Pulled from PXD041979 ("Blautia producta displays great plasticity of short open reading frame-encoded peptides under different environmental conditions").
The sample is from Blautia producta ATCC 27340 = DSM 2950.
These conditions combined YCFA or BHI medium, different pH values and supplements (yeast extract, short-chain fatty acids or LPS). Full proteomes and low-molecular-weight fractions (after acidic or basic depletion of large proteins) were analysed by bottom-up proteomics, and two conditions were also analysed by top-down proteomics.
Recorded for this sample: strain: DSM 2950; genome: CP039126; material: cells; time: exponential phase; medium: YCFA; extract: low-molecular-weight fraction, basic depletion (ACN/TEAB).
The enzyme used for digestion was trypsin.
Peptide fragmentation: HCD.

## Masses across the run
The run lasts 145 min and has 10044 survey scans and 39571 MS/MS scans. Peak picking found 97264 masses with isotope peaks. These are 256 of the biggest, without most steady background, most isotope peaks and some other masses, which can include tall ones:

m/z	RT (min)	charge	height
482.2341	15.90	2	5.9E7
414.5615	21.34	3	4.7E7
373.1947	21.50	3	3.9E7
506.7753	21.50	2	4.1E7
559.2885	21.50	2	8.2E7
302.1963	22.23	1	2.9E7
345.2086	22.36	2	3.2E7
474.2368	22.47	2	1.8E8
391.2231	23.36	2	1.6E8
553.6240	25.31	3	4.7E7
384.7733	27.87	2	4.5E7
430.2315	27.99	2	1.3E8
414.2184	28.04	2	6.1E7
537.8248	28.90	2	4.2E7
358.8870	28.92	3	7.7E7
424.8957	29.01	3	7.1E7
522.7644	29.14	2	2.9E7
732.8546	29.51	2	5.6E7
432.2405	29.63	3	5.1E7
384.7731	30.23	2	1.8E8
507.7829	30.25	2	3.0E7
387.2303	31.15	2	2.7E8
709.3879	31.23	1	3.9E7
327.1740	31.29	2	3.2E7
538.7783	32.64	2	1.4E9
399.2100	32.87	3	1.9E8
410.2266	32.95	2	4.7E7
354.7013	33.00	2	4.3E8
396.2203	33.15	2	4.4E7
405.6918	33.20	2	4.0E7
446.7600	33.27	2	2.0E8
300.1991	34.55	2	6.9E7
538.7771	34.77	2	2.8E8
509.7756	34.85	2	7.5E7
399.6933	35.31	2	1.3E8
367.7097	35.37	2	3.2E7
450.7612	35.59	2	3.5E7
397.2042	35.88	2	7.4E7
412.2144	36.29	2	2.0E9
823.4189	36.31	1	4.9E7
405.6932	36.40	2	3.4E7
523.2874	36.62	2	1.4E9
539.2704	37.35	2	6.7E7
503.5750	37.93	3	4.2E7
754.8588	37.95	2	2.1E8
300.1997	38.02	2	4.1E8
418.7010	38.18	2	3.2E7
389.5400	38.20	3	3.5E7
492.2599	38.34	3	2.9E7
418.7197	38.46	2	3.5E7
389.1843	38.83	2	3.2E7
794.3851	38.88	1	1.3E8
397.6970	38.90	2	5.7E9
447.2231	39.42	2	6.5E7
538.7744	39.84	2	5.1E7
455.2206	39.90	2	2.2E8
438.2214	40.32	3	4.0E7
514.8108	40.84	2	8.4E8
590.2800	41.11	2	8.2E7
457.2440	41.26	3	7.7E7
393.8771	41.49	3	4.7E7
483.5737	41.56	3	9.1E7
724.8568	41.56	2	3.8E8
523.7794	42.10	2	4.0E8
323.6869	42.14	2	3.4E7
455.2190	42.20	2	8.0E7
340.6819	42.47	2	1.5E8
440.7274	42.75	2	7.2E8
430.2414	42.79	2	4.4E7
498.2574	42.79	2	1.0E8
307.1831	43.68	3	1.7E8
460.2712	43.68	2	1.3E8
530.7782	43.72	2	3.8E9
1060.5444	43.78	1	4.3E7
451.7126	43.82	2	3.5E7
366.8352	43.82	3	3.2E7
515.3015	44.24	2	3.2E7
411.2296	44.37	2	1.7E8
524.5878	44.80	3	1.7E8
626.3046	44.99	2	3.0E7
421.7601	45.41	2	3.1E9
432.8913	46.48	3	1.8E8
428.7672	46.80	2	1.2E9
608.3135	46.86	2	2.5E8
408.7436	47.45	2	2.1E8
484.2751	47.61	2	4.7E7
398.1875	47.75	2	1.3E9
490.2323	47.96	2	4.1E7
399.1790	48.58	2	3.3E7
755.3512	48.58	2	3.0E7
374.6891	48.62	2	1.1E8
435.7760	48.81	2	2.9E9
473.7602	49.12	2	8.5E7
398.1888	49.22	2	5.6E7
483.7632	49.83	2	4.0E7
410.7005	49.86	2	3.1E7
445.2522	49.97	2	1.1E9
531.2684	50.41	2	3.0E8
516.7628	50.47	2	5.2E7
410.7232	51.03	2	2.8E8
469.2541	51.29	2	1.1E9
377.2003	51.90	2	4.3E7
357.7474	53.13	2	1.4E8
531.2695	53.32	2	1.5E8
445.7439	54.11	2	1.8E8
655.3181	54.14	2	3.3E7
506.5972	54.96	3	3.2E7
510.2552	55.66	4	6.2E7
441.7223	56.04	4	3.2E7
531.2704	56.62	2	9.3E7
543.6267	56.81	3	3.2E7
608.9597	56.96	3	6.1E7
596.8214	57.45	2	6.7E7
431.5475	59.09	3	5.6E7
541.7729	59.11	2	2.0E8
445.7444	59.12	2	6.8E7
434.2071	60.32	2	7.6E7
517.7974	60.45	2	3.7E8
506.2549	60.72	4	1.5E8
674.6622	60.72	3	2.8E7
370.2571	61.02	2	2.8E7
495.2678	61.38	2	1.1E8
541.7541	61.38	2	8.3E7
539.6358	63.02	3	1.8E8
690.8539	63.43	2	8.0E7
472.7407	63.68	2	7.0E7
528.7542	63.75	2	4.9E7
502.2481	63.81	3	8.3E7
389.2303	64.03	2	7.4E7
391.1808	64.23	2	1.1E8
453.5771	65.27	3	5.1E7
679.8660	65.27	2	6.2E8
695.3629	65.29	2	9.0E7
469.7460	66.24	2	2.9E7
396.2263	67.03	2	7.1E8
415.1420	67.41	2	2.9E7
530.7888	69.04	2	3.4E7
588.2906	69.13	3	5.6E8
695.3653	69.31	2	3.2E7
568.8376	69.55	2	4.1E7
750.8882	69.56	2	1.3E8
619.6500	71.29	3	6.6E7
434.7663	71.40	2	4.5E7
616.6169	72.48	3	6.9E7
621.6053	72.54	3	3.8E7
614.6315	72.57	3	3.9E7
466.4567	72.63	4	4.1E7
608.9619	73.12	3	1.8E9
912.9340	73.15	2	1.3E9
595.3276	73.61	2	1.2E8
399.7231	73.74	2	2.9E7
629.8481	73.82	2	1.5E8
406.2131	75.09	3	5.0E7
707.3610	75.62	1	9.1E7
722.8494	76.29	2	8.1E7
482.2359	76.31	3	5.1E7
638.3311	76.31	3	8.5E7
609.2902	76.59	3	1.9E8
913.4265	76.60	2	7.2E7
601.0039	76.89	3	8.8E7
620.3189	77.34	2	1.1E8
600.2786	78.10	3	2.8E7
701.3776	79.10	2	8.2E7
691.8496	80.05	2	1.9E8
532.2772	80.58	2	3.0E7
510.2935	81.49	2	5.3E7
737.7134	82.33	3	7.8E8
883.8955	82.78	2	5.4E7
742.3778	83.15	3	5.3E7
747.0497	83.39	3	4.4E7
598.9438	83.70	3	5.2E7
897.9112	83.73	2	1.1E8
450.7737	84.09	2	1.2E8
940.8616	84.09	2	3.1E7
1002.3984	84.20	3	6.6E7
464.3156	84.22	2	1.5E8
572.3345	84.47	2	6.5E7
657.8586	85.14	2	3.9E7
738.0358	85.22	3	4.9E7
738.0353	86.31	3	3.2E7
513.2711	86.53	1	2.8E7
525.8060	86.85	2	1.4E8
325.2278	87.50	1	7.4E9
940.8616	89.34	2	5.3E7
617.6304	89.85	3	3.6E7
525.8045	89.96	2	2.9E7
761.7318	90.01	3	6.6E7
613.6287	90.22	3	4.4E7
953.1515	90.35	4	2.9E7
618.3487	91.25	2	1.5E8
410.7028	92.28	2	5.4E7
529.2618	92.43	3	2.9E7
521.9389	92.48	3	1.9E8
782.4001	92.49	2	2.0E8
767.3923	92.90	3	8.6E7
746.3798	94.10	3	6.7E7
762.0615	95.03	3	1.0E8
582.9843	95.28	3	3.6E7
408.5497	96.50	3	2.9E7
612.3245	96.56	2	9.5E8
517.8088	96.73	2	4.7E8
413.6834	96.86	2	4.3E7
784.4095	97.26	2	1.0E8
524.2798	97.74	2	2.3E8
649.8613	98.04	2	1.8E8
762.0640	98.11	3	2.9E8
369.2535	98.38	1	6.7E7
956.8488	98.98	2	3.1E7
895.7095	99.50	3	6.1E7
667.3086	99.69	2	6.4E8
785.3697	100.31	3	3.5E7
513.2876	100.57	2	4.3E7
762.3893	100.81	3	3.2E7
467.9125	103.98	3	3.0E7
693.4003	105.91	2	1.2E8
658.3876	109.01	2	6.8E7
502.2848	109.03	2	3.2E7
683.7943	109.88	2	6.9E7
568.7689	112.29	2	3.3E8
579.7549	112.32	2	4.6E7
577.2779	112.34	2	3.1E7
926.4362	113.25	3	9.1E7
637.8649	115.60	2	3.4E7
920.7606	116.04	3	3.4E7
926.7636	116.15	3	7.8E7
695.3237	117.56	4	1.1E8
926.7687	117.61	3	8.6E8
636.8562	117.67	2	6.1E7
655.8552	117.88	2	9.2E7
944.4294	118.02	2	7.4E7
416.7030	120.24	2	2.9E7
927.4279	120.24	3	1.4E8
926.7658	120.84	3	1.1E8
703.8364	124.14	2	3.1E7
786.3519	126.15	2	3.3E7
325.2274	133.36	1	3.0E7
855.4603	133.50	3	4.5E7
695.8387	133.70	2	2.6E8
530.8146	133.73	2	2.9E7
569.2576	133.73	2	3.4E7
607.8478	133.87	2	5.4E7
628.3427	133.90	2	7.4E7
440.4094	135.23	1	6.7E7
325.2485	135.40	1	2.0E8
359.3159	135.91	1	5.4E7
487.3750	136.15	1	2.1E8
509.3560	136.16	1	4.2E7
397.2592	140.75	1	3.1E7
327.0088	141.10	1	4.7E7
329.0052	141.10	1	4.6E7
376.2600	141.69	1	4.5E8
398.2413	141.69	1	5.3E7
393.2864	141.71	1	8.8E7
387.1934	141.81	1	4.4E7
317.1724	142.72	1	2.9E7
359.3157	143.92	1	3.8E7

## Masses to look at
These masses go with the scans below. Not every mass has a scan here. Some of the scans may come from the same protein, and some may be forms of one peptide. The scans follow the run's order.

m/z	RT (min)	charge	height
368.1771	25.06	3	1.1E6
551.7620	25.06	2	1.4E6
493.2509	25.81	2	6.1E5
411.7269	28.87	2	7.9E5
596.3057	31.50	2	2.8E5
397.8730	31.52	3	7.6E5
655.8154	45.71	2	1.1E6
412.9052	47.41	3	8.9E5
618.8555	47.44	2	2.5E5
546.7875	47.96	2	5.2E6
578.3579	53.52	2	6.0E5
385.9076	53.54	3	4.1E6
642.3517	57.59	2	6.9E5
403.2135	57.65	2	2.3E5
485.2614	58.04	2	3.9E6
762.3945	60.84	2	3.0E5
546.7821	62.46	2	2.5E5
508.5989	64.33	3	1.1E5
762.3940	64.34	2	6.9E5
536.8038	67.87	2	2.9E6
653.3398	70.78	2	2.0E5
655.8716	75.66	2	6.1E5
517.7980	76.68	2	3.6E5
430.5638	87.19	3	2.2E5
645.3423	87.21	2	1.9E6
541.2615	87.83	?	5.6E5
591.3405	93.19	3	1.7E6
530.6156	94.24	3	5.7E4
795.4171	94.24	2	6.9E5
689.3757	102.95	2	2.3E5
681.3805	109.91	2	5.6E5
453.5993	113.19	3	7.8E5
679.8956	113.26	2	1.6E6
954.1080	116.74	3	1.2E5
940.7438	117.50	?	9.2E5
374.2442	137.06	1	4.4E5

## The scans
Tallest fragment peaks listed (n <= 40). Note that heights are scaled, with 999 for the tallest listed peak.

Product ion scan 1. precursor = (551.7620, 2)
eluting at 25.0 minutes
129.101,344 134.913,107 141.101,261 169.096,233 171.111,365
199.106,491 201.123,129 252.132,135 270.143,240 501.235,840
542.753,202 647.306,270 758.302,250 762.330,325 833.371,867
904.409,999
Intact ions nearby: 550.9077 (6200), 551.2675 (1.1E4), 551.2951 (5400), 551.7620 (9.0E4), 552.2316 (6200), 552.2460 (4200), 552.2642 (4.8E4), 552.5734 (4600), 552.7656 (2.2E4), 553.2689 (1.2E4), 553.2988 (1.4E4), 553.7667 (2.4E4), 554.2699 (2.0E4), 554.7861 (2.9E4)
Identified fragments:
y1-H2O	129.101
int PA-CO	141.101
int PA	169.096
a2	171.111
b2	199.106
b3-H2O	252.132
b3	270.143
y9²⁺	501.235
prec-H2O²⁺	542.753
y5	647.306
y6	762.330
y7	833.371
y8	904.409
Best match: TPAADFSHEK (confidence 0.99)
Protein: Phage major capsid protein (GXM18_27440, A0ABX6JF98)

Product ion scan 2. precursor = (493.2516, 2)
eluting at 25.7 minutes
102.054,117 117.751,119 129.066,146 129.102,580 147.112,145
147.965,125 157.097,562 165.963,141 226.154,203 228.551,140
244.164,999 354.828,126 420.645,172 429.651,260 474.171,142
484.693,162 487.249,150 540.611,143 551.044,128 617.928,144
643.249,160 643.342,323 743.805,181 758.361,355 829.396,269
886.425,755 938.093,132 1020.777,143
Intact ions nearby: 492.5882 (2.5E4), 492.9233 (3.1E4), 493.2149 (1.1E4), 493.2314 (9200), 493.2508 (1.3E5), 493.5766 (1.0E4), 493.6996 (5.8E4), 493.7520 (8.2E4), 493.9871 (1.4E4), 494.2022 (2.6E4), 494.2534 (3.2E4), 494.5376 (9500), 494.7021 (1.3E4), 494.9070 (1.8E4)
Identified fragments:
int GA	129.066
a2	129.102
y1	147.112
b2	157.097
y2-H2O	226.154
y2	244.164
y4	487.249
y6	643.342
y7	758.361
y8	829.396
y9	886.425
Best match: VGADGVQDPK (confidence 0.99)
Protein: Phage major capsid protein (GXM18_27440, A0ABX6JF98)

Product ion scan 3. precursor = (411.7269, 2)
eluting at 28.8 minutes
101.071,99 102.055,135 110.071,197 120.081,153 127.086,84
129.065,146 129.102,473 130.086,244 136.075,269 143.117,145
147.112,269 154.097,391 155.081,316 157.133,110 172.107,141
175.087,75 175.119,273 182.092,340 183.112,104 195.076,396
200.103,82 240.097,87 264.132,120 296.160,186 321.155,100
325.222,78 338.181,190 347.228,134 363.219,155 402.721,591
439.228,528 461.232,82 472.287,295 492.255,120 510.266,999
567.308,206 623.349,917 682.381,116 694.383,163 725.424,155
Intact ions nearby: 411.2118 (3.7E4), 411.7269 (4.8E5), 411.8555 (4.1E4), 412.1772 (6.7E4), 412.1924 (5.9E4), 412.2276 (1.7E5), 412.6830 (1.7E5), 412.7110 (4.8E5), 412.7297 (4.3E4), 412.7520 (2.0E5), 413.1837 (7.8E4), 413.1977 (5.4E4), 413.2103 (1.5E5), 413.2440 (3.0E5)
Identified fragments:
a1	101.071
Imm-Y	136.075
a2	172.107
y1	175.119
b2-H2O	182.092
b2	200.103
b3-NH3	296.160
y2-NH3	321.155
y2	338.181
prec-H2O²⁺	402.721
y3	439.228
y4-H2O	492.255
y4	510.266
y5	623.349
y6	694.383
Best match: QALATYR (confidence 0.99)
Protein: Uncharacterized protein (GXM18_17805, A0ABX6JAX7)

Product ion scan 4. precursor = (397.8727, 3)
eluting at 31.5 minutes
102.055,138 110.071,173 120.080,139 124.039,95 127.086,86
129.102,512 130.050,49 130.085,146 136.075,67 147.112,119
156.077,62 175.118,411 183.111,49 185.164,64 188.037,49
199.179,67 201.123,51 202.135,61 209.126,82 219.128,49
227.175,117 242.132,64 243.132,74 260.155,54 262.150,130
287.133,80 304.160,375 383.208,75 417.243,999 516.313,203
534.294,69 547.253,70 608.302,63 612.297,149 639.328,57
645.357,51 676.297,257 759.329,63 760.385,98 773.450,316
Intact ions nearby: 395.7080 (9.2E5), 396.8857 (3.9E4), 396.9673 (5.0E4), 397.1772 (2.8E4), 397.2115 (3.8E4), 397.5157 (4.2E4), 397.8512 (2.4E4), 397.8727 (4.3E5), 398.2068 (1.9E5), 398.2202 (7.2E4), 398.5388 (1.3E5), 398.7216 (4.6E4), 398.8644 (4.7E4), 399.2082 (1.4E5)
Identified fragments:
Imm-E	102.055
y1	175.118
y3²⁺	209.126
int IE	243.132
y2-NH3	287.133
y2	304.160
y3	417.243
y4	516.313
b5	547.253
b6-CH4SO	612.297
y5	645.357
b6	676.297
y6	760.385
Best match: GM(ox)KVDEVIER (confidence 0.99)
Protein: ribonucleoside-diphosphate reductase (GXM18_12365, A0ABX6J801)

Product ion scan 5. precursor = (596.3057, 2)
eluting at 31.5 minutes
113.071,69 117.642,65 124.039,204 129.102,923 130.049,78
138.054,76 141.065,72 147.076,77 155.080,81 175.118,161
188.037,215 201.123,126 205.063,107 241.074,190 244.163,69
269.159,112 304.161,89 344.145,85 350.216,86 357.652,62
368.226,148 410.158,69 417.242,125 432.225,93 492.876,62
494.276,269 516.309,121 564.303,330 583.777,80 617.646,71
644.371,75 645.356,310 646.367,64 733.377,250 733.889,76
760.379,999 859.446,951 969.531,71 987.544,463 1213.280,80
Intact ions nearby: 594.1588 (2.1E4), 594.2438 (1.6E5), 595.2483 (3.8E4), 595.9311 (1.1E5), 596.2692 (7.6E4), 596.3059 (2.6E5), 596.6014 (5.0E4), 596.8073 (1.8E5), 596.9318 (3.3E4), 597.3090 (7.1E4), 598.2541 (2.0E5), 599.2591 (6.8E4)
The same neutral mass as scan 4, in a different charge state and at about the same time. Recurring here: that scan's y1, y2, y3, y4, y5 and y6.
Identified fragments:
b2-CH4SO	141.065
y1	175.118
b2	205.063
b3-CH4SO	269.159
y2	304.161
int VDE	344.145
b4-CH4SO	368.226
y3	417.242
b4	432.225
y8²⁺	494.276
y4	516.309
prec-CH4SO²⁺	564.303
y5	645.356
y6	760.379
y7	859.446
y8-H2O	969.531
y8	987.544
Best match: GM(ox)KVDEVIER (confidence 0.99)
Protein: ribonucleoside-diphosphate reductase (GXM18_12365, A0ABX6J801)

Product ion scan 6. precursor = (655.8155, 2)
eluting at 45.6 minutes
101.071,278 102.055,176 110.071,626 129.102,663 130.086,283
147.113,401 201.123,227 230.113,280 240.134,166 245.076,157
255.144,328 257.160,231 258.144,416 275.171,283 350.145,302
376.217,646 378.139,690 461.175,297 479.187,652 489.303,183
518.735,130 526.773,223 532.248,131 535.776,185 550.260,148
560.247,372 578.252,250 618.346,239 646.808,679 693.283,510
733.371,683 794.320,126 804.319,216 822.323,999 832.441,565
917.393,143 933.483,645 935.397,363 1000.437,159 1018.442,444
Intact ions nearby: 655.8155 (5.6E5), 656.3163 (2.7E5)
Identified fragments:
Imm-Q	101.071
Imm-E	102.055
Imm-H	110.071
y1-H2O	129.102
y1-NH3	130.086
y1	147.113
int TV	201.123
int TQ	230.113
int DE	245.076
y2-H2O	257.160
y2-NH3	258.144
y2	275.171
a3	350.145
y3	376.217
b3	378.139
b4-H2O	461.175
b4	479.187
y4	489.303
b9²⁺	518.735
y9-H2O²⁺	526.773
y9²⁺	535.776
a5	550.260
b5-H2O	560.247
b5	578.252
y5	618.346
prec-H2O²⁺	646.808
b6	693.283
y6	733.371
b7-H2O	804.319
b7	822.323
y7	832.441
b8-H2O	917.393
y8	933.483
b9-H2O	1018.442
Best match: (pyro)-QEHTVDEITQK (confidence 0.99)
Protein: Uncharacterized protein (GXM18_17805, A0ABX6JAX7)

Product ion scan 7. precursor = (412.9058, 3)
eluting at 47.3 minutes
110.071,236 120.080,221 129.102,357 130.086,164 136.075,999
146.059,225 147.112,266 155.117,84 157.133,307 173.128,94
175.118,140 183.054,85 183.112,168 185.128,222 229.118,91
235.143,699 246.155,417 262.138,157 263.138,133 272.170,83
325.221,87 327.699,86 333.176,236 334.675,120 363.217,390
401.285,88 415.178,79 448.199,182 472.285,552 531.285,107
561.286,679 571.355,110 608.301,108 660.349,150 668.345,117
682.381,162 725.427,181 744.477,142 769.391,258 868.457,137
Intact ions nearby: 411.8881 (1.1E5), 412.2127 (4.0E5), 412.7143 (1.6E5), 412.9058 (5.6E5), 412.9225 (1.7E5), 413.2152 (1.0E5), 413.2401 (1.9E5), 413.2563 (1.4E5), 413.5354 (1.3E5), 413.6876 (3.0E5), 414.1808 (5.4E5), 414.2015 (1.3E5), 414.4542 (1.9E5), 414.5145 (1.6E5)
Identified fragments:
Imm-H	110.071
a2	157.133
y1	175.118
b2	185.128
y2	246.155
y6²⁺	334.675
y5	531.285
y6	668.345
y7	769.391
y8	868.457
Best match: LAAIVTHVADAR (confidence 0.99)
Protein: O-acetylhomoserine aminocarboxypropyltransferase/cysteine synthase (GXM18_15190, A0ABX6J9D5)

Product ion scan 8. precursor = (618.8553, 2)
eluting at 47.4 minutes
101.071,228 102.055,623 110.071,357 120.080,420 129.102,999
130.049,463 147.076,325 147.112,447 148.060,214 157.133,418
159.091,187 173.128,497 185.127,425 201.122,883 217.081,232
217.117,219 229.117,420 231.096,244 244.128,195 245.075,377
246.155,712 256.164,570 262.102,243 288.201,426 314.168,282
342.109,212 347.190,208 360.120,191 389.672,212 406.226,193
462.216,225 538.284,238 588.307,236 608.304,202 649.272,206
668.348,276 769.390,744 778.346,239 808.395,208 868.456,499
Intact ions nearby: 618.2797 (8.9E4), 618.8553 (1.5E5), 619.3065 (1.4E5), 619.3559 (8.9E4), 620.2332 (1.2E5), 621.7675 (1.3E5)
Same neutral mass as scan 7, in a different charge state and at about the same time. Shared peaks include scan 7's b2, y2, y6, y7 and y8.
Identified fragments:
Imm-H	110.071
a2	157.133
b2	185.127
y2	246.155
b3	256.164
y6	668.348
y7	769.390
y8	868.456
Best match: LAAIVTHVADAR (confidence 0.99)
Protein: O-acetylhomoserine aminocarboxypropyltransferase/cysteine synthase (GXM18_15190, A0ABX6J9D5)

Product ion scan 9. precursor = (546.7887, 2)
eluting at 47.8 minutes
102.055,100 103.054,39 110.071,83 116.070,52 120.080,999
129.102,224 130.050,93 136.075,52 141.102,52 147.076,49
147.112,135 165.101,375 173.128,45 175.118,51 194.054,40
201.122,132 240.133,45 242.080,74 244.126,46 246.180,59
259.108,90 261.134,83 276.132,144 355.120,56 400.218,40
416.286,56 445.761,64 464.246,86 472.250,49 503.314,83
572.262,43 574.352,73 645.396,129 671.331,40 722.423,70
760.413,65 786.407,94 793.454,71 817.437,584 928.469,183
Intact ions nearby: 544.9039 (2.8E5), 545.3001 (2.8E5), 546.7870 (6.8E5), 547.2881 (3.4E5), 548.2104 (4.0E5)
Identified fragments:
Imm-F	120.080
y1-H2O	129.102
y1	147.112
y2	246.180
b2-NH3	259.108
b2	276.132
y9-H2O²⁺	400.218
y4	416.286
y10-H2O²⁺	464.246
y5	503.314
y6	574.352
y7	645.396
y8	760.413
y9	817.437
y10-NH3	928.469
Best match: FQGDAASGLVK (confidence 0.99)
Protein: Phage major capsid protein (GXM18_27440, A0ABX6JF98)

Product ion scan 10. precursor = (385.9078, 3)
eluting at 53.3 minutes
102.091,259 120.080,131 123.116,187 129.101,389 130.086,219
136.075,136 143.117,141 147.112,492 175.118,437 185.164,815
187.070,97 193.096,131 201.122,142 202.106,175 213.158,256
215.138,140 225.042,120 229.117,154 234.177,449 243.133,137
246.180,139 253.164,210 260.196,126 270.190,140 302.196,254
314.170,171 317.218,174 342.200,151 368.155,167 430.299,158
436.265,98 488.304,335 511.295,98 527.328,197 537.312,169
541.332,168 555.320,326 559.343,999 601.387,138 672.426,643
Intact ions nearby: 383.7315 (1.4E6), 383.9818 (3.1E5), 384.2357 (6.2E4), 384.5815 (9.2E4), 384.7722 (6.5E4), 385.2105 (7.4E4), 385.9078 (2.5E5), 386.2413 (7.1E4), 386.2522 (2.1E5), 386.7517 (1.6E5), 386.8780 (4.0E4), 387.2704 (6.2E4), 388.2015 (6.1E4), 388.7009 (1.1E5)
Identified fragments:
y1-H2O	129.101
y1-NH3	130.086
y1	147.112
b3-H2O²⁺	175.118
b2-NH3	253.164
y2	260.196
b2	270.190
int IDL	342.200
b4-H2O	436.265
y4	488.304
a5	527.328
b5-H2O	537.312
b5	555.320
y5	601.387
Best match: LRPSTIDLIK (confidence 0.99)
Protein: Uncharacterized protein (GXM18_17805, A0ABX6JAX7)

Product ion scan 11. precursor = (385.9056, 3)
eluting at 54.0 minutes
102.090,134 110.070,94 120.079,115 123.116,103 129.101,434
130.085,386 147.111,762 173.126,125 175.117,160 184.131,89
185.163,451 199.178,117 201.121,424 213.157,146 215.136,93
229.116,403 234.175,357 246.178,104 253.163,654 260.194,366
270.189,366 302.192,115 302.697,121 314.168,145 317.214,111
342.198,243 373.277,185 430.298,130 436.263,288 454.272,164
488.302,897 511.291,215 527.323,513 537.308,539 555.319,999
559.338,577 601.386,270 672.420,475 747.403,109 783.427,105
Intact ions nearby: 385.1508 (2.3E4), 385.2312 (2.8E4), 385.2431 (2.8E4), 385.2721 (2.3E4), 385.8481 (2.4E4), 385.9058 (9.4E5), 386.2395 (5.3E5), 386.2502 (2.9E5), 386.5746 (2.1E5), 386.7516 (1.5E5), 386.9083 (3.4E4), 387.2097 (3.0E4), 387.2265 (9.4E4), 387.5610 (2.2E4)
The same precursor as scan 10. Shared peaks include scan 10's b2, b5, y1, y2, y4 and y5.
Identified fragments:
y1-H2O	129.101
y1-NH3	130.085
y1	147.111
b3-H2O²⁺	175.117
int ID-CO	201.121
int TI	215.136
int ID	229.116
b2-NH3	253.163
y2	260.194
b2	270.189
int IDL	342.198
y3	373.277
b4-H2O	436.263
b4	454.272
y4	488.302
a5	527.323
b5-H2O	537.308
b5	555.319
y5	601.386
b7	783.427
Best match: LRPSTIDLIK (confidence 0.90)
Protein: Uncharacterized protein (GXM18_17805, A0ABX6JAX7)

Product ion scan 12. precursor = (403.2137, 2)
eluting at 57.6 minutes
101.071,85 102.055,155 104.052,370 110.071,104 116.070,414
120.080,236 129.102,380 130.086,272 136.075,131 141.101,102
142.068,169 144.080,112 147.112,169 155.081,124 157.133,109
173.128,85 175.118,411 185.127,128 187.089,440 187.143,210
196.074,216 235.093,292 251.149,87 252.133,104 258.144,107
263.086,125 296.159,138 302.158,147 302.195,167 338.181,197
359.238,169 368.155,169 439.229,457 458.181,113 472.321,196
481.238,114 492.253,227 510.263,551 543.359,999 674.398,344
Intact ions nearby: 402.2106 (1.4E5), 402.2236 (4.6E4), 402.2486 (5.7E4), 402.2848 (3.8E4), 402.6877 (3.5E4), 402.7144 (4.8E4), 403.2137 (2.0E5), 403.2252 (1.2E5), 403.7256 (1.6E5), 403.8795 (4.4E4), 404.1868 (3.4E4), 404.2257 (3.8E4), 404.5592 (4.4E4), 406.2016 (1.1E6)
Compared with scan 3, this peptide measures about 17.03 Da lighter. Shared peaks include that scan's y1, y2, y3 and y4.
Identified fragments:
Imm-Q	101.071
Imm-Y	136.075
a2	155.081
y1	175.118
b3	296.159
y2	338.181
y3	439.229
y4-H2O	492.253
y4	510.263
Best match: (pyro)-QALATYR (confidence 0.95)
Protein: Uncharacterized protein (GXM18_17805, A0ABX6JAX7)

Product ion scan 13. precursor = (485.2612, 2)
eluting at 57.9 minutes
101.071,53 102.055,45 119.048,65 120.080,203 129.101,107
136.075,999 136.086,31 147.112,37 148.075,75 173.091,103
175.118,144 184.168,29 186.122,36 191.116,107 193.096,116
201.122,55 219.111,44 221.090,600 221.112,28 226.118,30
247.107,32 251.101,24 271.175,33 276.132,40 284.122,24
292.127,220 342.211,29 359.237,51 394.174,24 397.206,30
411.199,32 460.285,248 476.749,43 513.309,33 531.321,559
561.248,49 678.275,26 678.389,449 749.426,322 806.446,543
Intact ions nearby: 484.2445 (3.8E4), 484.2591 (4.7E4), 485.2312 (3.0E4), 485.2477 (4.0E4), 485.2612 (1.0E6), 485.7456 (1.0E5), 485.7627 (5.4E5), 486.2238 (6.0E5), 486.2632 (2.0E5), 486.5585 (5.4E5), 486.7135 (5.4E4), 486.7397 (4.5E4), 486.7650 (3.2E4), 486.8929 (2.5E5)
Identified fragments:
Imm-F	120.080
Imm-Y	136.075
int AT	173.091
y1	175.118
int AF-CO	191.116
a2	193.096
int AF	219.111
b2	221.090
y2-NH3	271.175
int GAF	276.132
b3	292.127
y3-NH3	342.211
y3	359.237
y4	460.285
prec-NH3²⁺	476.749
y5-H2O	513.309
y5	531.321
y6	678.389
y7	749.426
y8	806.446
Best match: YGAFATALR (confidence 0.99)
Protein: Uncharacterized protein (GXM18_27315, A0ABX6J1P8)

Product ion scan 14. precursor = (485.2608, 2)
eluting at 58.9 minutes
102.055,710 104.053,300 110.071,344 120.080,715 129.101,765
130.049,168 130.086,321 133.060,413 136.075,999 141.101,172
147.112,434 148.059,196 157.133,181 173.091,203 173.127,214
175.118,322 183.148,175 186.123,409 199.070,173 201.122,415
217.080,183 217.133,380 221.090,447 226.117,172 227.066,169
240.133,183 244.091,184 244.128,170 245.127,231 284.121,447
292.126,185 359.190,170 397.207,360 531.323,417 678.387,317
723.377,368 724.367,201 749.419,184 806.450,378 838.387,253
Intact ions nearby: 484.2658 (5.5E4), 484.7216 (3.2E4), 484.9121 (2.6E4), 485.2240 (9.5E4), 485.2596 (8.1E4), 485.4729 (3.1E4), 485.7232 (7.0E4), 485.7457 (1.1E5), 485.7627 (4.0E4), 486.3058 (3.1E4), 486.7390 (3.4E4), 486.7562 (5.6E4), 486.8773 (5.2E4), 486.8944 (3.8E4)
The same precursor as scan 13. The peaks in common include that scan's b2, b3, y1, y5, y6, y7 and y8.
Identified fragments:
Imm-F	120.080
Imm-Y	136.075
y1	175.118
b2	221.090
int ATA-H2O	226.117
int ATA	244.128
b3	292.126
y5	531.323
y6	678.387
y7	749.419
y8	806.450
Best match: YGAFATALR (confidence 0.99)
Protein: Uncharacterized protein (GXM18_27315, A0ABX6J1P8)

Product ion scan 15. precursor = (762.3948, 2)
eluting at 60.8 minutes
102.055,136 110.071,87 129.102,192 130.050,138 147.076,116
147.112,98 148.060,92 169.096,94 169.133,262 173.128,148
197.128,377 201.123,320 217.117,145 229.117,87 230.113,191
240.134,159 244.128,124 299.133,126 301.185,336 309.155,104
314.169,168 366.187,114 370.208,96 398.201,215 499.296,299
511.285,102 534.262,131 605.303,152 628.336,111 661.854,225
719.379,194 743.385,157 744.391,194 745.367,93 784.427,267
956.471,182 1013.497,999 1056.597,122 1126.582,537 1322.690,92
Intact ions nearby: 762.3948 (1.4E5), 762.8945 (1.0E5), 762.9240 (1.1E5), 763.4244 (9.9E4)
Identified fragments:
Imm-E	102.055
int PV-CO	169.133
int PV	197.128
int VE-CO	201.123
int VE	229.117
b3	299.133
a4	370.208
b4	398.201
y4	499.296
b5	511.285
y5	628.336
y13²⁺	661.854
y7	784.427
y9	956.471
y10	1013.497
y11	1126.582
y13	1322.690
Best match: NSPVIGGN(deam)GVEPINR (confidence 0.98)
Protein: Uncharacterized protein (GXM18_17805, A0ABX6JAX7)

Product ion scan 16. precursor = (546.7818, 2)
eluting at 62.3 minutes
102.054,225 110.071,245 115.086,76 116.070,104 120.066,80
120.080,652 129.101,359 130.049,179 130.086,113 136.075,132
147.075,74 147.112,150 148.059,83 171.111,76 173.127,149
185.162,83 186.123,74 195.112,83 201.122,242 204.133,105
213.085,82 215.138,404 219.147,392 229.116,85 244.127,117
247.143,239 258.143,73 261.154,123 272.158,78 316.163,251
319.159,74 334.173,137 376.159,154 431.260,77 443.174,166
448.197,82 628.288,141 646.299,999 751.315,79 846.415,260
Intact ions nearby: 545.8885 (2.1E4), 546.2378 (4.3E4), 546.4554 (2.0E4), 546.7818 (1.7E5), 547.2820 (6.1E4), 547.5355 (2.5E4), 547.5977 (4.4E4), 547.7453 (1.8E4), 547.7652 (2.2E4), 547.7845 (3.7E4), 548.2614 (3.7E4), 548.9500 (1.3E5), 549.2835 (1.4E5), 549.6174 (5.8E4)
Identified fragments:
Imm-E	102.054
Imm-F	120.080
y1-H2O	129.101
y1-NH3	130.086
y1	147.112
int SI-CO	173.127
y2-H2O	186.123
int SI	201.122
y2	204.133
a2	219.147
b2	247.143
b3-H2O	316.163
y3	319.159
b3	334.173
int PTED	443.174
y4	448.197
y6-H2O	628.288
y6	646.299
y8	846.415
Best match: VFSIPTEDGK (confidence 0.99)
Protein: Aminotransferase class I/II-fold pyridoxal phosphate-dependent enzyme (GXM18_13355, A0ABX6JGE1)

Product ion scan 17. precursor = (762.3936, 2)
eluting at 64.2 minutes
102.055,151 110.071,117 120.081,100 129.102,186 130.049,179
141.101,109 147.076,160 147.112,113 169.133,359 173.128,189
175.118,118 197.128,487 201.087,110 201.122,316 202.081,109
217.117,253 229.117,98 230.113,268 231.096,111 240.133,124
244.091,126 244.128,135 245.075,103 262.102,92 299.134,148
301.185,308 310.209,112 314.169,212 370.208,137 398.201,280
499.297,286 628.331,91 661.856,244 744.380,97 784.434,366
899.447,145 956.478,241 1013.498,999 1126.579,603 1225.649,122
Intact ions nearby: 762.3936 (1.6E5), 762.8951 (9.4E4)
Same precursor as scan 15, but 3 min later. Shared peaks include scan 15's b4, y4, y5, y7, y9, y10, y11 and y13²⁺.
Identified fragments:
Imm-E	102.055
int PV-CO	169.133
y1	175.118
int PV	197.128
int VE-CO	201.122
b2	202.081
int VE	229.117
b3	299.134
int PVI	310.209
a4	370.208
b4	398.201
y4	499.297
y5	628.331
y13²⁺	661.856
y7	784.434
y8	899.447
y9	956.478
y10	1013.498
y11	1126.579
y12	1225.649
Best match: NSPVIGGN(deam)GVEPINR (confidence 0.99)
Protein: Uncharacterized protein (GXM18_17805, A0ABX6JAX7)

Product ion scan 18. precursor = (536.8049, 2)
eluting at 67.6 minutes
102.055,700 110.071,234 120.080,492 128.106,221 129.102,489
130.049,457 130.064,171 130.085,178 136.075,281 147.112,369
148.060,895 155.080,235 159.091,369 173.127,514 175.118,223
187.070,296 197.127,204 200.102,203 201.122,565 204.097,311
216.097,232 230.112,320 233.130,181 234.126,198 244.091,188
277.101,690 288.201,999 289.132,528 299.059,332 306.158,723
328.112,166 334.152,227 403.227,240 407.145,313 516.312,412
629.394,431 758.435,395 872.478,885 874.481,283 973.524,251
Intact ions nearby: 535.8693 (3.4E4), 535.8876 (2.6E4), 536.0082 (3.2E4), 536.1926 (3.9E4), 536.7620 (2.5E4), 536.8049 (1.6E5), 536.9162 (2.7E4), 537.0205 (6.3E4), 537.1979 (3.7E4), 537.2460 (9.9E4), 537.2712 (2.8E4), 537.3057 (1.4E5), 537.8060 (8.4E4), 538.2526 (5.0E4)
Identified fragments:
Imm-E	102.055
a2	173.127
y1	175.118
b2	201.122
y2	288.201
y3	403.227
y4	516.312
y5	629.394
y6	758.435
y7	872.478
y8	973.524
Best match: VTNELIDLR (confidence 0.99)
Protein: Phage major capsid protein (GXM18_27440, A0ABX6JF98)

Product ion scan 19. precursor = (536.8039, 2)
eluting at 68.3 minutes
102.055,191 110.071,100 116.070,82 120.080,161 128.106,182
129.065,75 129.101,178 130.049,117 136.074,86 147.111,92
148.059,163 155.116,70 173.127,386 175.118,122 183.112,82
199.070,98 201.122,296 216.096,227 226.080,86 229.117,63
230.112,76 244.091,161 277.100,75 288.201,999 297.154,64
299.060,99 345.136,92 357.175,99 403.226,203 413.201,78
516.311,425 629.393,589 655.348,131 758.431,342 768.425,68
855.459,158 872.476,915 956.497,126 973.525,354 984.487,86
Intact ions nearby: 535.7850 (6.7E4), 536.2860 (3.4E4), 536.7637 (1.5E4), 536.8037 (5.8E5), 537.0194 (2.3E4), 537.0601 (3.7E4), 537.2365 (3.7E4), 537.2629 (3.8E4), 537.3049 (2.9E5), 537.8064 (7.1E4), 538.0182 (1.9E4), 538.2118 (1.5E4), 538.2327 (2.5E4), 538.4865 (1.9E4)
Same precursor as scan 18. Shared peaks include scan 18's y1, y2, y3, y4, y5, y6, y7 and y8.
Identified fragments:
Imm-E	102.055
a2	173.127
y1	175.118
b2-H2O	183.112
b2	201.122
int TN	216.096
int NE-H2O	226.080
int ID	229.117
int NE	244.091
y2	288.201
b3-H2O	297.154
int TNE	345.136
int NEL	357.175
y3	403.226
y4	516.311
y5	629.393
y6	758.431
y7-NH3	855.459
y7	872.476
y8-NH3	956.497
y8	973.525
Best match: VTNELIDLR (confidence 0.99)
Protein: Phage major capsid protein (GXM18_27440, A0ABX6JF98)

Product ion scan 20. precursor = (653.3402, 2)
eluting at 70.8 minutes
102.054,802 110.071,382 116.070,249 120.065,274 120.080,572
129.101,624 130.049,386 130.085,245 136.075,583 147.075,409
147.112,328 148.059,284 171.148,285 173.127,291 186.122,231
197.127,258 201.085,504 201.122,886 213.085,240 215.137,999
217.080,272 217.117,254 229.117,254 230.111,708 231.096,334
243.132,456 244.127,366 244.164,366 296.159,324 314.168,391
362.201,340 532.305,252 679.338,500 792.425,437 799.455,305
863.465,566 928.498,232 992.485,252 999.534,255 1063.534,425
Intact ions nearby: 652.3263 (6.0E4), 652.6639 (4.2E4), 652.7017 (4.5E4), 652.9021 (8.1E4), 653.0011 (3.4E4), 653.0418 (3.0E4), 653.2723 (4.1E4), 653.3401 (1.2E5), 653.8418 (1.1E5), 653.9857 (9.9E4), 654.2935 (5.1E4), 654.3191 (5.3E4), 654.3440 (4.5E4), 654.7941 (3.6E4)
Identified fragments:
a1	102.054
y1-H2O	129.101
y1-NH3	130.085
y1	147.112
y2-H2O	186.122
a2	215.137
b2	243.132
b3-H2O	296.159
b3	314.168
y4	362.201
y6	532.305
y7	679.338
y8	792.425
y9	863.465
y10-CH4SO	928.498
y11-CH4SO	999.534
y11	1063.534
Best match: ELAEAIM(ox)GISAGK (confidence 0.99)
Protein: Uncharacterized protein (GXM18_27315, A0ABX6J1P8)

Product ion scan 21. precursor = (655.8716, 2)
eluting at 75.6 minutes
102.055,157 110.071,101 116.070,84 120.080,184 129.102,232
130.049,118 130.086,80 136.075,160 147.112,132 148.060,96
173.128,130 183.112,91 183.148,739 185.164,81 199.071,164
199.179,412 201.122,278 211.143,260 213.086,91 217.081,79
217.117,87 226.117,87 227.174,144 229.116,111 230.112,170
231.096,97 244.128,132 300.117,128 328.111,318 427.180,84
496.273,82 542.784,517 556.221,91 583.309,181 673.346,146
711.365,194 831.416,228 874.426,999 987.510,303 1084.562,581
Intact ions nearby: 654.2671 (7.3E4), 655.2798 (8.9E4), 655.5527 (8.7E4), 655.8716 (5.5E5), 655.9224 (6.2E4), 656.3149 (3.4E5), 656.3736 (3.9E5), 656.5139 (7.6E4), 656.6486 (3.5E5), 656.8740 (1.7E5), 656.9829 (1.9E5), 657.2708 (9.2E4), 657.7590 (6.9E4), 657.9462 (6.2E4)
Identified fragments:
Imm-F	120.080
y1-H2O	129.102
y1-NH3	130.086
Imm-Y	136.075
y1	147.112
int LP-CO	183.148
a2	199.179
int LP	211.143
b2	227.174
y4	496.273
y9²⁺	542.784
y5	583.309
y6	711.365
y7	874.426
y8	987.510
y9	1084.562
Best match: ILPIYQSTTFK (confidence 0.99)
Protein: O-acetylhomoserine aminocarboxypropyltransferase/cysteine synthase (GXM18_15190, A0ABX6J9D5)

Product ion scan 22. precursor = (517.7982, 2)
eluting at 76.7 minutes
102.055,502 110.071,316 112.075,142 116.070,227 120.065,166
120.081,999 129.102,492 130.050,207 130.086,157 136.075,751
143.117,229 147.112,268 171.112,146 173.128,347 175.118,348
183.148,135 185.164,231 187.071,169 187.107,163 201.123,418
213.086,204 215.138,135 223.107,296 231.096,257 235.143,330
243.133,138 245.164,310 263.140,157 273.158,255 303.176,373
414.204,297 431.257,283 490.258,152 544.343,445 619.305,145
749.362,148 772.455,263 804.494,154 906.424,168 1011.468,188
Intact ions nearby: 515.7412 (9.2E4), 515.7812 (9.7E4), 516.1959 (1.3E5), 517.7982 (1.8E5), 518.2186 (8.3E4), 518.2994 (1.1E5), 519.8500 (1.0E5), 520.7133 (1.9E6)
Identified fragments:
a1	102.055
Imm-F	120.081
y1-H2O	129.102
y1-NH3	130.086
y1	147.112
b2-H2O	213.086
b2	231.096
y4	431.257
y5	544.343
y7	804.494
Best match: ETFILGNIK (confidence 0.85)
Protein: Methyltransferase domain-containing protein (GXM18_23080, A0ABX6JDA5)

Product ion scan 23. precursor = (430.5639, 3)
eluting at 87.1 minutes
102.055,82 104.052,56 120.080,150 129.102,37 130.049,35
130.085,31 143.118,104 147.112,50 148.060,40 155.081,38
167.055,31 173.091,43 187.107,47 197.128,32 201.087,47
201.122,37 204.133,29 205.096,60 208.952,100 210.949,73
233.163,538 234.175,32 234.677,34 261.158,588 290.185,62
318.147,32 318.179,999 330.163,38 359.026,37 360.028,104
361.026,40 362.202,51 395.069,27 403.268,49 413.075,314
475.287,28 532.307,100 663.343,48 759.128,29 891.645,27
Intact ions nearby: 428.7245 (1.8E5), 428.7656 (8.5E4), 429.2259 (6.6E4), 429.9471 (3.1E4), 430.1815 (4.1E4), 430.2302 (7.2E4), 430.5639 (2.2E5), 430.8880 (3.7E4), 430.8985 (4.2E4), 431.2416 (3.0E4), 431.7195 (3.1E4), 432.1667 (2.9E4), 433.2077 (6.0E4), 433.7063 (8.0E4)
Relative to scan 20, the neutral mass is about 16.00 Da lighter. The peaks in common include that scan's y1, y4 and y6. Moved by the same mass: scan 20's y7 to 663.343.
Identified fragments:
a1	102.055
Imm-M	104.052
y1-H2O	129.102
y1-NH3	130.085
y1	147.112
y4-NH3²⁺	173.091
y2-NH3	187.107
y2	204.133
y4	362.202
y5	475.287
y6	532.307
y7	663.343
Best match: ELAEAIMGISAGK (confidence 0.90)
Protein: Uncharacterized protein (GXM18_27315, A0ABX6J1P8)

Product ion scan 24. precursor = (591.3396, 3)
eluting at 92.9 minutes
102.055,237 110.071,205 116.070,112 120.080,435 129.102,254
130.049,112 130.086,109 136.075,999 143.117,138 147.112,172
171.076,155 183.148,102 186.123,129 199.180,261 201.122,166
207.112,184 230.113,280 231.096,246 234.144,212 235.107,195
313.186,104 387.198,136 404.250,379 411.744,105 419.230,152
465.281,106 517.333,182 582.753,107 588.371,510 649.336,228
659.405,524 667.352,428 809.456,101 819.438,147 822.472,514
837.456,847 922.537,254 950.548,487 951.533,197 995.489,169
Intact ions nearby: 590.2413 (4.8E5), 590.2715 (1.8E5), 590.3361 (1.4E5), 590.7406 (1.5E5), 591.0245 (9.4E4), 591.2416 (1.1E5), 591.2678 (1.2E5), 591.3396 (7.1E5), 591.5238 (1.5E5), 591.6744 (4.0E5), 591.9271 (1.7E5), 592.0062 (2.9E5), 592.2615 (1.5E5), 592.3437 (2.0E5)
Identified fragments:
a1	102.055
y1-H2O	129.102
y1-NH3	130.086
Imm-Y	136.075
y1	147.112
int LS	201.122
int YA-CO	207.112
y2	234.144
int YA	235.107
int AALG	313.186
y4	404.250
y8²⁺	411.744
b8²⁺	419.230
y5	517.333
y6	588.371
b6-H2O	649.336
y7	659.405
b6	667.352
a8	809.456
b8-H2O	819.438
y8	822.472
b8	837.456
b9	950.548
Best match: ELRPGNLGLYAALGLSK (confidence 0.99)
Protein: Uncharacterized protein (GXM18_17805, A0ABX6JAX7)

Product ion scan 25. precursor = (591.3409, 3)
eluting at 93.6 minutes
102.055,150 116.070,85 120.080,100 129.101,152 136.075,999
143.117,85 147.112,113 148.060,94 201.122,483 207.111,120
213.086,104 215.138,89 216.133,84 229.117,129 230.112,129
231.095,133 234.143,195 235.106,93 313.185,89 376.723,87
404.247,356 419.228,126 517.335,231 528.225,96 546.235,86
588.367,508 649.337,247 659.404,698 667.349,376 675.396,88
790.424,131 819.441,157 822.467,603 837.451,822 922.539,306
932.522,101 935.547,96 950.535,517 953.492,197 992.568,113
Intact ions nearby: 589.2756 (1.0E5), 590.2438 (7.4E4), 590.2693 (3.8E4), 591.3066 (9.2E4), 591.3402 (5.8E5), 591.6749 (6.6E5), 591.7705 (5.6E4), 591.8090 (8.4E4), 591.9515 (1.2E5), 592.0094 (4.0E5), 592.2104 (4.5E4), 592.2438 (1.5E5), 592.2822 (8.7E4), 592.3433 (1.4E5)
Same precursor as scan 24. The peaks in common include that scan's b9, y1, y2, y4, y5, y6, y7 and y8.
Identified fragments:
a1	102.055
y1-H2O	129.101
Imm-Y	136.075
y1	147.112
int LS	201.122
int YA-CO	207.111
a2	215.138
y2-H2O	216.133
y2	234.143
int YA	235.106
int AALG	313.185
y4	404.247
b8²⁺	419.228
y5	517.335
y6	588.367
b6-H2O	649.337
y7	659.404
b6	667.349
b8-H2O	819.441
y8	822.467
b8	837.451
a9	922.539
b9-H2O	932.522
y9	935.547
b9	950.535
y10	992.568
Best match: ELRPGNLGLYAALGLSK (confidence 0.99)
Protein: Uncharacterized protein (GXM18_17805, A0ABX6JAX7)

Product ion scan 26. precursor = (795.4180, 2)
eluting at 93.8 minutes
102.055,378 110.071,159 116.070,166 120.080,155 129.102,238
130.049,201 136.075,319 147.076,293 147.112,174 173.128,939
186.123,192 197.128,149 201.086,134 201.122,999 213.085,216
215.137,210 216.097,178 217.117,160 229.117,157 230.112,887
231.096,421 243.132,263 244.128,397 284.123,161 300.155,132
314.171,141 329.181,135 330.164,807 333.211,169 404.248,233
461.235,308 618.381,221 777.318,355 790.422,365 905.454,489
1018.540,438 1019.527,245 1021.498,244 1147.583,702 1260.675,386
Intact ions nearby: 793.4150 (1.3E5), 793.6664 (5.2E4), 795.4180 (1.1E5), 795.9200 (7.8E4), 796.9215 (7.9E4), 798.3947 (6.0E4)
Identified fragments:
Imm-E	102.055
y1-H2O	129.102
y1	147.112
a2	173.128
int TI-H2O	197.128
b2	201.122
int TI	215.137
int LD	229.117
int IE	243.132
b3	330.164
y3	333.211
y4	404.248
y6	618.381
y8	790.422
y9	905.454
y10	1018.540
y11	1147.583
y12	1260.675
Best match: SIEIELDGDTIASVK (confidence 0.99)
Protein: ribonucleoside-diphosphate reductase (GXM18_12365, A0ABX6J801)

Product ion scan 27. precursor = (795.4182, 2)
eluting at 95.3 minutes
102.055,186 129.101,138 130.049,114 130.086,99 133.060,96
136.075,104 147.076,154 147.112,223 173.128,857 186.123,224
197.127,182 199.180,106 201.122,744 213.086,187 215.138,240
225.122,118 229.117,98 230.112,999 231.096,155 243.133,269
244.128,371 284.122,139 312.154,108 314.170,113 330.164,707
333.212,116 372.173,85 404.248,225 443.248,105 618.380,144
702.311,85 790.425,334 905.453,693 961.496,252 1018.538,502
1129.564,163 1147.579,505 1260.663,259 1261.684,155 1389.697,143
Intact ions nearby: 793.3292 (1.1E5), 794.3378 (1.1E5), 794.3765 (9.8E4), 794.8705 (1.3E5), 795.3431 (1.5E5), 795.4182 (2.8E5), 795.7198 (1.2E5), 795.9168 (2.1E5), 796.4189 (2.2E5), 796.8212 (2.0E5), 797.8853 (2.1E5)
The same precursor as scan 26, but 2 min later. Shared peaks include that scan's y3, y4, y6, y8, y9, y10, y11 and y12.
Identified fragments:
Imm-E	102.055
y1-H2O	129.101
y1-NH3	130.086
y1	147.112
a2	173.128
int TI-H2O	197.127
b2	201.122
int TI	215.138
int IE-H2O	225.122
int LD	229.117
int IE	243.133
b3-H2O	312.154
b3	330.164
y3	333.212
int EIE	372.173
y4	404.248
b4	443.248
y6	618.380
y8	790.425
y9	905.453
y10	1018.538
y11-H2O	1129.564
y11	1147.579
y12	1260.663
y13	1389.697
Best match: SIEIELDGDTIASVK (confidence 0.99)
Protein: ribonucleoside-diphosphate reductase (GXM18_12365, A0ABX6J801)

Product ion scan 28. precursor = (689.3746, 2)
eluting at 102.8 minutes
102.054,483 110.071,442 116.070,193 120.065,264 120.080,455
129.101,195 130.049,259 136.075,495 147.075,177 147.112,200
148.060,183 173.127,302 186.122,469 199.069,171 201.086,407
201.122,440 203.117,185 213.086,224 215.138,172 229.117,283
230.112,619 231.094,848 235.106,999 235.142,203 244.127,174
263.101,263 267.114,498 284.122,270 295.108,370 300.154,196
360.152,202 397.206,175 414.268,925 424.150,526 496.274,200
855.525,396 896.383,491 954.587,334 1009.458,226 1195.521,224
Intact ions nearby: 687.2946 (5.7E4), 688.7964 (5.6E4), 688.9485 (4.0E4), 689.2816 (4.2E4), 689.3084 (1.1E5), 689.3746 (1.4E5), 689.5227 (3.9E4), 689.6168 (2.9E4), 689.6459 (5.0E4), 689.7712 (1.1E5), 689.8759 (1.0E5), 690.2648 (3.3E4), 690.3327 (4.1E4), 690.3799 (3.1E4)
Identified fragments:
Imm-E	102.054
Imm-F	120.080
y1-H2O	129.101
y1	147.112
a2	267.114
b2	295.108
b3-CH4SO	360.152
y4	414.268
b3	424.150
y8	855.525
y9	954.587
Best match: M(ox)FEVTINIPGLK (confidence 0.90)
Protein: Uncharacterized protein (GXM18_27315, A0ABX6J1P8)

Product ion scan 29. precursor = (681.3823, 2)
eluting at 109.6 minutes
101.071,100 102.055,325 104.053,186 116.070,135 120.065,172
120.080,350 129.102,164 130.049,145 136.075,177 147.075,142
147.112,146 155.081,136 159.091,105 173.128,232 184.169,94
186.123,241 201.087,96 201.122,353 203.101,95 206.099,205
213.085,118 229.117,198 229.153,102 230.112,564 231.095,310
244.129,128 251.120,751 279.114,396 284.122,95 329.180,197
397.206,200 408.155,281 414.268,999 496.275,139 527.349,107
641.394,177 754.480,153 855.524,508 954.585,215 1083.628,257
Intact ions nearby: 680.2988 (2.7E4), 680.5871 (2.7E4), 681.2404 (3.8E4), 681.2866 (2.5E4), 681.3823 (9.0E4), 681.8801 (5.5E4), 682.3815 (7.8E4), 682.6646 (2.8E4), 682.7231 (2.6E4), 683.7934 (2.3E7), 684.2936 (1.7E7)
Compared with scan 28, this peptide measures about 15.98 Da lighter. Recurring here: scan 28's y1, y4, y8 and y9. Shifted by that mass: that scan's b3 to 408.155.
Identified fragments:
Imm-E	102.055
Imm-M	104.053
Imm-F	120.080
y1-H2O	129.102
y1	147.112
int PG	155.081
int VT-CO	173.128
int VT	201.122
int EV	229.117
a2	251.120
b2	279.114
int TIN	329.180
b3	408.155
y4	414.268
y5	527.349
y6	641.394
y7	754.480
y8	855.524
y9	954.585
y10	1083.628
Best match: MFEVTINIPGLK (confidence 0.90)
Protein: Uncharacterized protein (GXM18_27315, A0ABX6J1P8)

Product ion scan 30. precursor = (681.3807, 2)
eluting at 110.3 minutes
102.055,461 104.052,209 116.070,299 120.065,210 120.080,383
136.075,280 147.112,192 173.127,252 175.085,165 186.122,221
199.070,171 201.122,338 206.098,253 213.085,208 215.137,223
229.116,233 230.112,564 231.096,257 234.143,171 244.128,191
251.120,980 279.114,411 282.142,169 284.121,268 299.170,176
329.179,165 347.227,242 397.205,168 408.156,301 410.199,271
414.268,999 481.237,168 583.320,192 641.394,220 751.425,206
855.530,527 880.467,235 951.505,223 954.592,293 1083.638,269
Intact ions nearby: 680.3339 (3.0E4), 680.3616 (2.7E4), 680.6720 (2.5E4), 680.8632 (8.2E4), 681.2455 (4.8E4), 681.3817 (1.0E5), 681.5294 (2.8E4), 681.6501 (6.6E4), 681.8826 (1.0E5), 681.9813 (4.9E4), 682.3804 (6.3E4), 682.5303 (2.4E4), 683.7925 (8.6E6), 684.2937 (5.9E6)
Same precursor as scan 29. Shared peaks include scan 29's b2, b3, y1, y4, y6, y8, y9 and y10.
Identified fragments:
Imm-E	102.055
Imm-M	104.052
Imm-F	120.080
y1	147.112
int VT-CO	173.127
int VT	201.122
int TI	215.137
int EV	229.116
a2	251.120
b2	279.114
int TIN	329.179
b3	408.156
y4	414.268
y6	641.394
y8	855.530
y9	954.592
y10	1083.638
Best match: MFEVTINIPGLK (confidence 0.99)
Protein: Uncharacterized protein (GXM18_27315, A0ABX6J1P8)

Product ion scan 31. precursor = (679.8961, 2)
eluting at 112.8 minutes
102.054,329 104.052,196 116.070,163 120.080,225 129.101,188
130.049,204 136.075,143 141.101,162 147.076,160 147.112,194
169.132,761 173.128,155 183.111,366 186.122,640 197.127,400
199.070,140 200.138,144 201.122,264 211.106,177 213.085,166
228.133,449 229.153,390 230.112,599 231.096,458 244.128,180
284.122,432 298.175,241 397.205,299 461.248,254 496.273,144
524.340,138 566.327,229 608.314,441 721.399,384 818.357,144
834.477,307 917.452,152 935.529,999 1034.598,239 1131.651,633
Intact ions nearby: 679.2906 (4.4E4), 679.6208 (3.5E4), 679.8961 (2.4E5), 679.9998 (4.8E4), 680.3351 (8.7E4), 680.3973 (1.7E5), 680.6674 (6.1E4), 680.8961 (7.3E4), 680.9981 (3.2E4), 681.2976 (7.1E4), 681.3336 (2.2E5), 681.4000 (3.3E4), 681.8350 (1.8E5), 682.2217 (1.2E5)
Identified fragments:
Imm-F	120.080
y1-H2O	129.101
y1	147.112
a2	200.138
b2-NH3	211.106
b2	228.133
int PVT	298.175
y3	461.248
int PVTLI	524.340
y9²⁺	566.327
y4	608.314
y5	721.399
y6	834.477
y7	935.529
y8	1034.598
y9	1131.651
Best match: LNPVTLIFWQK (confidence 0.99)
Protein: Uncharacterized protein (GXM18_17805, A0ABX6JAX7)

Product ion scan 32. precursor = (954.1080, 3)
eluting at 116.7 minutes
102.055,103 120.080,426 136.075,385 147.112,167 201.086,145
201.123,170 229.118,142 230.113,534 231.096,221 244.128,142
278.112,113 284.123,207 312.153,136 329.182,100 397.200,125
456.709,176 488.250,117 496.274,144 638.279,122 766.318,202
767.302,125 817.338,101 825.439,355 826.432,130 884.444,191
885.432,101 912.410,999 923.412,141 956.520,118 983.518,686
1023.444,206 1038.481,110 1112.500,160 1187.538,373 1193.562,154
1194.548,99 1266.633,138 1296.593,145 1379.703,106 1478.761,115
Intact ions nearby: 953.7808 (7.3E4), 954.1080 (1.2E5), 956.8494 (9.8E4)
Identified fragments:
Imm-E	102.055
Imm-F	120.080
Imm-Y	136.075
y1	147.112
y2-H2O	244.128
y8²⁺	456.709
y8	912.410
y9-NH3	1023.444
y10	1187.538
y22-NH3²⁺	1296.593
Best match: YSNIVEPN(deam)LYYDSIFQPGMTYTDK selected as M+1 (confidence 0.35) / YSN(deam)IVEPNLYYDSIFQPGMTYTDK selected as M+1 (confidence 0.25)
Protein: Phage major capsid protein (GXM18_27440, A0ABX6JF98), if the peptide is right

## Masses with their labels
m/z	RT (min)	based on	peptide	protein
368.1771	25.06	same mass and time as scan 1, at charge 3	TPAADFSHEK	Phage major capsid protein (A0ABX6JF98)
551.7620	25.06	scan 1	TPAADFSHEK	Phage major capsid protein (A0ABX6JF98)
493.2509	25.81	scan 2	VGADGVQDPK	Phage major capsid protein (A0ABX6JF98)
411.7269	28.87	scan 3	QALATYR	Uncharacterized protein (A0ABX6JAX7)
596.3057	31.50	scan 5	GM(ox)KVDEVIER	ribonucleoside-diphosphate reductase (A0ABX6J801)
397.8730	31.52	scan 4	GM(ox)KVDEVIER	ribonucleoside-diphosphate reductase (A0ABX6J801)
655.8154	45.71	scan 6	(pyro)-QEHTVDEITQK	Uncharacterized protein (A0ABX6JAX7)
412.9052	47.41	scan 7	LAAIVTHVADAR	O-acetylhomoserine aminocarboxypropyltransferase/cysteine synthase (A0ABX6J9D5)
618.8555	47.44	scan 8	LAAIVTHVADAR	O-acetylhomoserine aminocarboxypropyltransferase/cysteine synthase (A0ABX6J9D5)
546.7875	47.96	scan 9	FQGDAASGLVK	Phage major capsid protein (A0ABX6JF98)
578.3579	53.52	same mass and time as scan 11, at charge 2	LRPSTIDLIK	Uncharacterized protein (A0ABX6JAX7)
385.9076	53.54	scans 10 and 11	LRPSTIDLIK	Uncharacterized protein (A0ABX6JAX7)
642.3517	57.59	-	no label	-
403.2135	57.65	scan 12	(pyro)-QALATYR	Uncharacterized protein (A0ABX6JAX7)
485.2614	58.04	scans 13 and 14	YGAFATALR	Uncharacterized protein (A0ABX6J1P8)
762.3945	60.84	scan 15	NSPVIGGN(deam)GVEPINR	Uncharacterized protein (A0ABX6JAX7)
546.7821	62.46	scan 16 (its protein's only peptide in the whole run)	VFSIPTEDGK	Aminotransferase class I/II-fold pyridoxal phosphate-dependent enzyme (A0ABX6JGE1) (rests on one peptide)
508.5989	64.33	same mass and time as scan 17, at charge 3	NSPVIGGN(deam)GVEPINR	Uncharacterized protein (A0ABX6JAX7)
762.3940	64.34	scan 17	NSPVIGGN(deam)GVEPINR	Uncharacterized protein (A0ABX6JAX7)
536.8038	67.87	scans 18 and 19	VTNELIDLR	Phage major capsid protein (A0ABX6JF98)
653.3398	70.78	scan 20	ELAEAIM(ox)GISAGK	Uncharacterized protein (A0ABX6J1P8)
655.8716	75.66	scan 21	ILPIYQSTTFK	O-acetylhomoserine aminocarboxypropyltransferase/cysteine synthase (A0ABX6J9D5)
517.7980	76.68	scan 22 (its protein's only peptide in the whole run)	ETFILGNIK	Methyltransferase domain-containing protein (A0ABX6JDA5) (rests on one peptide)
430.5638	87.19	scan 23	ELAEAIMGISAGK	Uncharacterized protein (A0ABX6J1P8)
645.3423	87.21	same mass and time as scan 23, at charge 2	ELAEAIMGISAGK	Uncharacterized protein (A0ABX6J1P8)
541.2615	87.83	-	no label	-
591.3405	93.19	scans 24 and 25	ELRPGNLGLYAALGLSK	Uncharacterized protein (A0ABX6JAX7)
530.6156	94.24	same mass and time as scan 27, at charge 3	SIEIELDGDTIASVK	ribonucleoside-diphosphate reductase (A0ABX6J801)
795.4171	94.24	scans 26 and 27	SIEIELDGDTIASVK	ribonucleoside-diphosphate reductase (A0ABX6J801)
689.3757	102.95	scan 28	M(ox)FEVTINIPGLK	Uncharacterized protein (A0ABX6J1P8)
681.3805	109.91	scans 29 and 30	MFEVTINIPGLK	Uncharacterized protein (A0ABX6J1P8)
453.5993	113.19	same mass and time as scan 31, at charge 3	LNPVTLIFWQK	Uncharacterized protein (A0ABX6JAX7)
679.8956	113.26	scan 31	LNPVTLIFWQK	Uncharacterized protein (A0ABX6JAX7)
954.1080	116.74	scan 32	YSNIVEPN(deam)LYYDSIFQPGMTYTDK selected as M+1 (only a guess)	Phage major capsid protein (A0ABX6JF98), if the peptide is right
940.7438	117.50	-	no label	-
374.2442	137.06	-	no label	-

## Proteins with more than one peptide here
- Scans 1, 2, 9, 18 and 19: 4 peptides of Phage major capsid protein (GXM18_27440, A0ABX6JF98). These scans cover residues 36-46 and 50-78 of its 288 residues. Scan 32 may belong here too.
- Scans 3, 6, 10, 11, 12, 15, 17, 24, 25 and 31: 6 peptides of Uncharacterized protein (GXM18_17805, A0ABX6JAX7). These scans cover residues 22-36, 78-94, 108-117, 121-127, 136-146 and 167-177 of its 192 residues.
- Scans 4, 5, 26 and 27: 2 peptides of ribonucleoside-diphosphate reductase (GXM18_12365, A0ABX6J801). These scans cover residues 13-27 and 45-54 of its 83 residues.
- Scans 7, 8 and 21: 2 peptides of O-acetylhomoserine aminocarboxypropyltransferase/cysteine synthase (GXM18_15190, A0ABX6J9D5). These scans cover residues 25-35 and 364-375 of its 429 residues.
- Scans 13, 14, 20, 23, 28, 29 and 30: 3 peptides of Uncharacterized protein (GXM18_27315, A0ABX6J1P8). These scans cover residues 1-25 and 136-144 of its 150 residues.